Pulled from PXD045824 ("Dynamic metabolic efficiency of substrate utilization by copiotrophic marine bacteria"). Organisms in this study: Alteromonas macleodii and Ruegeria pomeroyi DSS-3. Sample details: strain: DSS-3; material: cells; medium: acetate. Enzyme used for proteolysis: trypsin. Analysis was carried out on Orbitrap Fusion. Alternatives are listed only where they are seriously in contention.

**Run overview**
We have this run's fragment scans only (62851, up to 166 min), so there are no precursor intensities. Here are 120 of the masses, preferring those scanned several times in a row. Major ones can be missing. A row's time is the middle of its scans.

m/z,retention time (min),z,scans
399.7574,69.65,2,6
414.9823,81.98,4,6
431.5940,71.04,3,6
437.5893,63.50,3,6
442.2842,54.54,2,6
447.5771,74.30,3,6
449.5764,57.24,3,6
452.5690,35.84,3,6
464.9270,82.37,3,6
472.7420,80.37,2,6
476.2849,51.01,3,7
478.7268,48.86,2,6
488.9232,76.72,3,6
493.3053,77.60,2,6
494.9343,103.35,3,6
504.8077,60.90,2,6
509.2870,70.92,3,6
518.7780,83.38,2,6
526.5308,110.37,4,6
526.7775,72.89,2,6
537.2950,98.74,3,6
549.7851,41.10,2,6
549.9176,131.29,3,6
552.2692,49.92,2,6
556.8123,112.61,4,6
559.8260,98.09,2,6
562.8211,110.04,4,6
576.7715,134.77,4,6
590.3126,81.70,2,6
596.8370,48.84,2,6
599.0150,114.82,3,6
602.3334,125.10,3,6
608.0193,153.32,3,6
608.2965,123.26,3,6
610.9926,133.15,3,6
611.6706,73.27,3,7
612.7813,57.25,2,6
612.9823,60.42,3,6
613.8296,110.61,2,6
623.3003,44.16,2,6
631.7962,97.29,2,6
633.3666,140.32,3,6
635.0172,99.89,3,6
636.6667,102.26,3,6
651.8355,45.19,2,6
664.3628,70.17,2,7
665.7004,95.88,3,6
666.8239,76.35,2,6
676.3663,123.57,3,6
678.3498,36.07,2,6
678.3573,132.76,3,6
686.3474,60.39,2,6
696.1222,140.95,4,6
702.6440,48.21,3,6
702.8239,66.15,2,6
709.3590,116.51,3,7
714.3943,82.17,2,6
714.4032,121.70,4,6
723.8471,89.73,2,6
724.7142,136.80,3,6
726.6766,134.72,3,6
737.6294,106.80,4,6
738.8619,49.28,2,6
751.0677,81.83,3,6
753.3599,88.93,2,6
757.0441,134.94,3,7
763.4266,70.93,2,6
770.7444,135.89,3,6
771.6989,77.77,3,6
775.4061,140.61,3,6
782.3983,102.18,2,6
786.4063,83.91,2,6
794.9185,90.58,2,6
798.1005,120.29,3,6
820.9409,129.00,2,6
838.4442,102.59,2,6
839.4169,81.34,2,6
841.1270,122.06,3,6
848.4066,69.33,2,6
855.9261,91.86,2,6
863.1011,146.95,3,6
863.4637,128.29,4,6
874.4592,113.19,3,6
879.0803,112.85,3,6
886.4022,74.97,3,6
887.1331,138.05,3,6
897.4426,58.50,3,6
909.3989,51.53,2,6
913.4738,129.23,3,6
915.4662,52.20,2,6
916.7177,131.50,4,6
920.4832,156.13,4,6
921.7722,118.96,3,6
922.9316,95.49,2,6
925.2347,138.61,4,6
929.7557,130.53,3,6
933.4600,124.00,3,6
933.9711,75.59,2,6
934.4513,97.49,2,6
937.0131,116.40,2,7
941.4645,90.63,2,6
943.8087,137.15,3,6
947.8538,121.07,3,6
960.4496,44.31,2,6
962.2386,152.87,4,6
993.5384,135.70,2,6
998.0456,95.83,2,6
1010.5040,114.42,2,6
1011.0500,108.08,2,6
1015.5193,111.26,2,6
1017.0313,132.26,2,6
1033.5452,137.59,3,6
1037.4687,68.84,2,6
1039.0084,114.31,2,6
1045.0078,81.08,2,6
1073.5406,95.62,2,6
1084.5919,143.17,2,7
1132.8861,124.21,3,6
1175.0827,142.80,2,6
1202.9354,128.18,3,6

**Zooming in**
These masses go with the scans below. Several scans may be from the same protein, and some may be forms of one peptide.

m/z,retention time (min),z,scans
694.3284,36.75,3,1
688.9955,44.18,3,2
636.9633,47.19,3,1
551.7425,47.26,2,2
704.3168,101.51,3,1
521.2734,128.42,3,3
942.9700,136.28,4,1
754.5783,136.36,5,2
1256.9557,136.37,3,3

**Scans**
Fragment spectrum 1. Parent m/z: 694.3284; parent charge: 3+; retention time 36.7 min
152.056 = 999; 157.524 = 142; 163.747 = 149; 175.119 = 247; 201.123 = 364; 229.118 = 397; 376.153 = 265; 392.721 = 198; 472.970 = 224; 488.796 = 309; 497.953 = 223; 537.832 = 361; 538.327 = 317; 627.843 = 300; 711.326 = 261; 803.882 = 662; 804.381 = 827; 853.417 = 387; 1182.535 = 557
Possible identities:
#1 VEM[+15.9949]VSVTHPDHSDAEQKR | 0.90
From: Serine--tRNA ligase (serS, Q5LR07)
Peak annotations: 175.119 [y1]; 803.882 [y14²⁺]; 853.417 [y15²⁺]; 229.118 [b2]; 376.153 [b3]; 201.123 [a2]; 804.381 [y14²⁺ isotope]

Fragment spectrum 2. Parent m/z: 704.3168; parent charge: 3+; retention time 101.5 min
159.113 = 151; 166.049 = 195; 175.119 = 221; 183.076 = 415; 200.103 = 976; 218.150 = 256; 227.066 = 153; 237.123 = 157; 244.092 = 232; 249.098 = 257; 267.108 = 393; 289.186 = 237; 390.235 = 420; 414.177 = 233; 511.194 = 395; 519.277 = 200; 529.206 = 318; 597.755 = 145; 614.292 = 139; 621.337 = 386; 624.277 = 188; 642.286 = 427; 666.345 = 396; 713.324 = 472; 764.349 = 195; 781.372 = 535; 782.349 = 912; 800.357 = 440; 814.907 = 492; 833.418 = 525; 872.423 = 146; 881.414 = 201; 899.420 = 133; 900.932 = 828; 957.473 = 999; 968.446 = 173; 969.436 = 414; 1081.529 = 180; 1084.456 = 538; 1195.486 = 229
Possible identities:
#1 EHFDLASVQDGMDFETAAK | 0.99
From: Serine--tRNA ligase (serS, Q5LR07)
Peak annotations: 218.150 [y2]; 289.186 [y3]; 390.235 [y4]; 519.277 [y5]; 666.345 [y6]; 781.372 [y7]; 969.436 [y9]; 1084.456 [y10]; 267.108 [b2]; 414.177 [b3]; 529.206 [b4]; 642.286 [b5]; 713.324 [b6]; 800.357 [b7]; 899.420 [b8]; 764.349 [y7-NH3]; 1195.486 [y11-NH3]; 597.755 [y11-H2O²⁺]; 249.098 [b2-H2O]; 511.194 [b4-H2O]; 624.277 [b5-H2O]; 782.349 [b7-H2O]; 881.414 [b8-H2O]; 614.292 [a5]; 244.092 [int(QD)]

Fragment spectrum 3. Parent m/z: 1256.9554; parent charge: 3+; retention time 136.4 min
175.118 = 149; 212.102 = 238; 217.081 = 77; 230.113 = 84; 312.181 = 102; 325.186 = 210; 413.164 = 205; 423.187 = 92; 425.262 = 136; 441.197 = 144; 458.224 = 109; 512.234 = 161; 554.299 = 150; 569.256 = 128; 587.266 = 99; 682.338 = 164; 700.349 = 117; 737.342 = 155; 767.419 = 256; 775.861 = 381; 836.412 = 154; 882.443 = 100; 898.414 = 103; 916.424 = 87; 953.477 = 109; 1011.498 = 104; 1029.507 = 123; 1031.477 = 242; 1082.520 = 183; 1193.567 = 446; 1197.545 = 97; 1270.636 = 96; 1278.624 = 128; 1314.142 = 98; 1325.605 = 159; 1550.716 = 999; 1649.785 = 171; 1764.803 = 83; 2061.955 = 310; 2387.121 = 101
Possible identities:
#1 ELDTQLSELLAGLPNLPAEDVPQGADEADNVELHR | 0.99
From: Serine--tRNA ligase (serS, Q5LR07)
Peak annotations: 175.118 [y1]; 312.181 [y2]; 425.262 [y3]; 554.299 [y4]; 767.419 [y6]; 882.443 [y7]; 953.477 [y8]; 1082.520 [y9]; 1197.545 [y10]; 1325.605 [y12]; 1550.716 [y14]; 775.861 [y14²⁺]; 1649.785 [y15]; 1764.803 [y16]; 2061.955 [y19]; 1031.477 [y19²⁺]; 1193.567 [y22²⁺]; 1278.624 [y24²⁺]; 1314.142 [y25²⁺]; 587.266 [b5]; 700.349 [b6]; 916.424 [b8]; 1029.507 [b9]; 441.197 [b4-H2O]; 569.256 [b5-H2O]; 682.338 [b6-H2O]; 898.414 [b8-H2O]; 1011.498 [b9-H2O]; 212.102 [int(PN)]; 217.081 [int(DT)]; 230.113 [int(TQ)]; 325.186 [int(LPN)]; 413.164 [int(PAED)]; 458.224 [int(LDTQ)]; 512.234 [int(PAEDV)]

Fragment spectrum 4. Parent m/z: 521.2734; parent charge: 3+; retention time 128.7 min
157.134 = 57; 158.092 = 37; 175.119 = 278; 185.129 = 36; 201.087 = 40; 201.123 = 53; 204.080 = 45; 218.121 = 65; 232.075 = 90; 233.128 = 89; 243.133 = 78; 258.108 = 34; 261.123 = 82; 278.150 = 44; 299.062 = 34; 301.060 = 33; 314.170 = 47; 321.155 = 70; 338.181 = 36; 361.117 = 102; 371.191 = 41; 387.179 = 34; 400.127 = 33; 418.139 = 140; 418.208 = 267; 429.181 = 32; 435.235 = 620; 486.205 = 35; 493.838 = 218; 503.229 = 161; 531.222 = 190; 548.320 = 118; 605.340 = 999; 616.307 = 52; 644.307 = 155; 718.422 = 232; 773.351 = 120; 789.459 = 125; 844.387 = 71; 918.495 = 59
Possible identities:
#1 C[+57.0215]AEGILEALGIPYR | 0.99
From: Serine--tRNA ligase (serS, Q5LR07)
Peak annotations: 175.119 [y1]; 338.181 [y2]; 435.235 [y3]; 218.121 [y3²⁺]; 548.320 [y4]; 605.340 [y5]; 718.422 [y6]; 789.459 [y7]; 918.495 [y8]; 232.075 [b2]; 361.117 [b3]; 418.139 [b4]; 531.222 [b5]; 644.307 [b6]; 773.351 [b7]; 844.387 [b8]; 158.092 [y1-NH3]; 321.155 [y2-NH3]; 418.208 [y3-NH3]; 400.127 [b4-H2O]; 204.080 [a2]; 503.229 [a5]; 616.307 [a6]; 157.134 [int(AL-CO)]; 185.129 [int(AL)]; 201.087 [int(AE)]; 233.128 [int(PY-CO)]; 243.133 [int(LE)]; 258.108 [int(AEG)]; 261.123 [int(PY)]; 314.170 [int(LEA)]; 371.191 [int(AEGI)]

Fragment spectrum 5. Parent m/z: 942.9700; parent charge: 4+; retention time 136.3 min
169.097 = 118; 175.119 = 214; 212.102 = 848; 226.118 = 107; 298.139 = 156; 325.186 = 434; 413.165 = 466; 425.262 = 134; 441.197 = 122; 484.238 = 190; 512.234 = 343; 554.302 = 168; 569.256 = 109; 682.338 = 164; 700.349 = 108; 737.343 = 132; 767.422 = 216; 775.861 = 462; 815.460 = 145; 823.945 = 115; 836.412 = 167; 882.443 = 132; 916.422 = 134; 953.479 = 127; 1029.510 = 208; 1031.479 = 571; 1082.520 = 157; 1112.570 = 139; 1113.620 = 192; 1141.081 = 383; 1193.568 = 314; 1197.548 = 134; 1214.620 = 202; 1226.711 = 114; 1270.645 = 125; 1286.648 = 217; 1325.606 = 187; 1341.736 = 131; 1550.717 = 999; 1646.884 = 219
Same neutral mass as scan 3, in a different charge state and at about the same time. The peaks in common include that scan's y8, y9, y10, y12, y14, y14²⁺, y19²⁺ and y22²⁺.
Possible identities:
#1 ELDTQLSELLAGLPNLPAEDVPQGADEADNVELHR | 0.90
From: Serine--tRNA ligase (serS, Q5LR07)
Peak annotations: 175.119 [y1]; 425.262 [y3]; 554.302 [y4]; 882.443 [y7]; 953.479 [y8]; 1082.520 [y9]; 1197.548 [y10]; 1325.606 [y12]; 1550.717 [y14]; 775.861 [y14²⁺]; 1031.479 [y19²⁺]; 1193.568 [y22²⁺]; 700.349 [b6]; 916.422 [b8]; 1029.510 [b9]; 1270.645 [b12]; 441.197 [b4-H2O]; 569.256 [b5-H2O]; 682.338 [b6-H2O]; 169.097 [int(PA)]; 212.102 [int(PN)]; 226.118 [int(PQ)]; 298.139 [int(PAE)]; 325.186 [int(LPN)]; 413.165 [int(PAED)]; 512.234 [int(PAEDV)]
Probably mixed in: TGVGSFGGSFANTPAHDLGAAVLEAVVER (3+), giving 815.460 [y7]; 1113.620 [y11]; 1226.711 [y12]; 1341.736 [y13]; 1646.884 [y16]

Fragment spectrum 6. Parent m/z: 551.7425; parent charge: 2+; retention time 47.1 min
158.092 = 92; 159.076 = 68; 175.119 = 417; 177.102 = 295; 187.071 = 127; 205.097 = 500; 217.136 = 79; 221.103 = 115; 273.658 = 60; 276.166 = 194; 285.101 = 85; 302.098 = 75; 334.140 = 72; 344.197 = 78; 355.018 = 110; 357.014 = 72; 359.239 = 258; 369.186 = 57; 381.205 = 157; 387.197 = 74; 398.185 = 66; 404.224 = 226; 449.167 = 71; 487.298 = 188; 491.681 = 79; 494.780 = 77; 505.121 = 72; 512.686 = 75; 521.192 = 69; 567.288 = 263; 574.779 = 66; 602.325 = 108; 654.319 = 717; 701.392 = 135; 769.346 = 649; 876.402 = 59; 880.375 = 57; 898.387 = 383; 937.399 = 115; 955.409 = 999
Possible identities:
#1 FGEDSYQTR | 0.99
From: Serine--tRNA ligase (serS, Q5LR07)
Peak annotations: 175.119 [y1]; 276.166 [y2]; 404.224 [y3]; 567.288 [y4]; 654.319 [y5]; 769.346 [y6]; 898.387 [y7]; 955.409 [y8]; 205.097 [b2]; 334.140 [b3]; 449.167 [b4]; 158.092 [y1-NH3]; 387.197 [y3-NH3]; 880.375 [y7-H2O]; 937.399 [y8-H2O]; 177.102 [a2]; 159.076 [int(GE-CO)]; 187.071 [int(GE)]; 302.098 [int(GED)]

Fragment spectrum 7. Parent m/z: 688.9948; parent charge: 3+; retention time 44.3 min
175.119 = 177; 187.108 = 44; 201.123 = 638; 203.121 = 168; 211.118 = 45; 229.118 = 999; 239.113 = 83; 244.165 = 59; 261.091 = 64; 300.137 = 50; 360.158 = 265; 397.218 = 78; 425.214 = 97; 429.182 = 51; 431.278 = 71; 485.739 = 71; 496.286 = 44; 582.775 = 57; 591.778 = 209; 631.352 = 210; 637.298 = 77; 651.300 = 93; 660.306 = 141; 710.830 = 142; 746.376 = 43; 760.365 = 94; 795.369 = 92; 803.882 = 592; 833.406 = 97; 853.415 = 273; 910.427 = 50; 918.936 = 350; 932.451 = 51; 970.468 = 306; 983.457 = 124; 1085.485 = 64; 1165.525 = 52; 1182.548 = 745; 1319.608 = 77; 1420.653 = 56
Compared with scan 1, this peptide measures about 16.00 Da lighter. Recurring here: that scan's b2, y1, y14²⁺ and y15²⁺. Shifted by that mass: that scan's b3 to 360.158.
Possible identities:
#1 VEMVSVTHPDHSDAEQKR | 0.99
From: Serine--tRNA ligase (serS, Q5LR07)
Peak annotations: 175.119 [y1]; 631.352 [y5]; 833.406 [y7]; 970.468 [y8]; 485.739 [y8²⁺]; 1182.548 [y10]; 591.778 [y10²⁺]; 1420.653 [y12]; 710.830 [y12²⁺]; 760.365 [y13²⁺]; 803.882 [y14²⁺]; 853.415 [y15²⁺]; 918.936 [y16²⁺]; 983.457 [y17²⁺]; 229.118 [b2]; 360.158 [b3]; 746.376 [b7]; 1319.608 [b12]; 660.306 [b12²⁺]; 1165.525 [y10-NH3]; 582.775 [y10-H2O²⁺]; 795.369 [y14-NH3²⁺]; 910.427 [y16-NH3²⁺]; 651.300 [b12-H2O²⁺]; 201.123 [a2]; 187.108 [int(VS)]; 211.118 [int(TH-CO)]; 239.113 [int(TH)]; 261.091 [int(EM)]; 425.214 [int(SVTH)]

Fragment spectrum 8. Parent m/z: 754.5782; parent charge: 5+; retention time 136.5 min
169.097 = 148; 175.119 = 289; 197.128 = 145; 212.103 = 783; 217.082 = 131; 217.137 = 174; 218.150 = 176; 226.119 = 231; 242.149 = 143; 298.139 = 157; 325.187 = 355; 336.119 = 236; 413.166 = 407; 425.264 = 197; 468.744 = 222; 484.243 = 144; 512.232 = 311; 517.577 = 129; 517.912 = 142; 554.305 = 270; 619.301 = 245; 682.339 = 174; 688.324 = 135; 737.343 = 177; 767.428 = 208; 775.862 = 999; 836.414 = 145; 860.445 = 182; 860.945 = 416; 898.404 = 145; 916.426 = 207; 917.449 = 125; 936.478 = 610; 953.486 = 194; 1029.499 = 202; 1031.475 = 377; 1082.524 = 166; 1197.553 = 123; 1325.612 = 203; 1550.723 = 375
Same neutral mass as scan 5, at another charge and at about the same time. Shared peaks include scan 5's y4, y8, y9, y10, y12, y14, y14²⁺ and y19²⁺.
Possible identities:
#1 ELDTQLSELLAGLPNLPAEDVPQGADEADNVELHR | 0.90
From: Serine--tRNA ligase (serS, Q5LR07)
Peak annotations: 175.119 [y1]; 425.264 [y3]; 554.305 [y4]; 767.428 [y6]; 953.486 [y8]; 1082.524 [y9]; 1197.553 [y10]; 1325.612 [y12]; 1550.723 [y14]; 775.862 [y14²⁺]; 517.577 [y14³⁺]; 1031.475 [y19²⁺]; 916.426 [b8]; 1029.499 [b9]; 682.339 [b6-H2O]; 898.404 [b8-H2O]; 169.097 [int(PA)]; 197.128 [int(VP)]; 212.103 [int(PN)]; 217.082 [int(DT)]; 226.119 [int(PQ)]; 242.149 [int(QL)]; 298.139 [int(PAE)]; 325.187 [int(LPN)]; 413.166 [int(PAED)]; 512.232 [int(PAEDV)]; 517.912 [y14³⁺ isotope]

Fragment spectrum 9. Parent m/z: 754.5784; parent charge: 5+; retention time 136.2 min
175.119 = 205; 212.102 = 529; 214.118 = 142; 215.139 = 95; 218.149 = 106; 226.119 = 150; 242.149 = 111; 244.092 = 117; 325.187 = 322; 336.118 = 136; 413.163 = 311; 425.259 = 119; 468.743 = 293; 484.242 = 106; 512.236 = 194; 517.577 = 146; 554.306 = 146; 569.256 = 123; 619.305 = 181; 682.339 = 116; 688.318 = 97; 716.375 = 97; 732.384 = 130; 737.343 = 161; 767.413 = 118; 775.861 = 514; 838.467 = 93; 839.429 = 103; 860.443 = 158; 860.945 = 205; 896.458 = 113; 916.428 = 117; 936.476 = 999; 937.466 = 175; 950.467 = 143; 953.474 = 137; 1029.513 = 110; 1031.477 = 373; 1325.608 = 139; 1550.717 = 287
Same precursor as scan 8 and at about the same time. Shared peaks include that scan's y4, y6, y8, y12, y14, y14²⁺, y14³⁺ and y19²⁺.
Possible identities:
#1 ELDTQLSELLAGLPNLPAEDVPQGADEADNVELHR | 0.90
From: Serine--tRNA ligase (serS, Q5LR07)
Peak annotations: 175.119 [y1]; 425.259 [y3]; 554.306 [y4]; 767.413 [y6]; 953.474 [y8]; 1325.608 [y12]; 1550.717 [y14]; 775.861 [y14²⁺]; 517.577 [y14³⁺]; 1031.477 [y19²⁺]; 916.428 [b8]; 1029.513 [b9]; 569.256 [b5-H2O]; 682.339 [b6-H2O]; 215.139 [a2]; 242.149 [int(LAG)]; 244.092 [int(GAD)]; 325.187 [int(LPN)]; 413.163 [int(PAED)]; 512.236 [int(PAEDV)]

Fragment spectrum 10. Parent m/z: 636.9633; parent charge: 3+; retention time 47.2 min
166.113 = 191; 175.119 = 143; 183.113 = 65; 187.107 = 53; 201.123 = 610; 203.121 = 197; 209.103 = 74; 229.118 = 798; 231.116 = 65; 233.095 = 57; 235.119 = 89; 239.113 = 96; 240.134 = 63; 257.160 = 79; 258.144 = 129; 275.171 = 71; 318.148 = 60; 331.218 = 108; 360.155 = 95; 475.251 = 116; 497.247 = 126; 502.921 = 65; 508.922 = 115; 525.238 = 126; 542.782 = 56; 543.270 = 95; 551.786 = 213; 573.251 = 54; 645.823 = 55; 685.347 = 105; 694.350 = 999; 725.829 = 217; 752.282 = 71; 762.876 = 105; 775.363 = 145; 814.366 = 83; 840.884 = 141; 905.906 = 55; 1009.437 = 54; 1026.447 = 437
Relative to scan 7, this peptide measures about 156.09 Da lighter. Recurring here: scan 7's b2 and b3. Moved by the same mass, divided by the ion's charge: that scan's y5 to 475.251 (y4 here), y8 to 814.366 (y7 here), y10 to 1026.447 (y9 here), y14²⁺ to 725.829 (y13²⁺ here), y15²⁺ to 775.363 (y14²⁺ here).
Possible identities:
#1 VEMVSVTHPDHSDAEQK | 0.90
From: Serine--tRNA ligase (serS, Q5LR07)
Peak annotations: 275.171 [y2]; 475.251 [y4]; 814.366 [y7]; 1026.447 [y9]; 725.829 [y13²⁺]; 775.363 [y14²⁺]; 840.884 [y15²⁺]; 229.118 [b2]; 360.155 [b3]; 257.160 [y2-H2O]; 258.144 [y2-NH3]; 573.251 [y5-NH3]; 201.123 [a2]; 187.107 [int(VS)]; 203.121 [int(MV-CO)]; 231.116 [int(MV)]; 235.119 [int(HP)]; 239.113 [int(TH)]; 318.148 [int(MVS)]

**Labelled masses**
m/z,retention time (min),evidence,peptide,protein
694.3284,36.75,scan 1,VEM[+15.9949]VSVTHPDHSDAEQKR,serS
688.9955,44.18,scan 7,VEMVSVTHPDHSDAEQKR,serS
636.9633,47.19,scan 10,VEMVSVTHPDHSDAEQK,serS
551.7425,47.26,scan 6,FGEDSYQTR,serS
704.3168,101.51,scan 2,EHFDLASVQDGMDFETAAK,serS
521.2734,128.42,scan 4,C[+57.0215]AEGILEALGIPYR,serS
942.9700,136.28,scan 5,ELDTQLSELLAGLPNLPAEDVPQGADEADNVELHR,serS
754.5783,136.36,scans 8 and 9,ELDTQLSELLAGLPNLPAEDVPQGADEADNVELHR,serS
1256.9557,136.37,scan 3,ELDTQLSELLAGLPNLPAEDVPQGADEADNVELHR,serS

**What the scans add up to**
- Scans 1, 2, 3, 4, 5, 6, 7, 8, 9 and 10: 6 peptides of Serine--tRNA ligase (serS, Q5LR07). These scans cover residues 93-127, 140-158, 215-223, 284-301 and 305-318 of its 430 residues.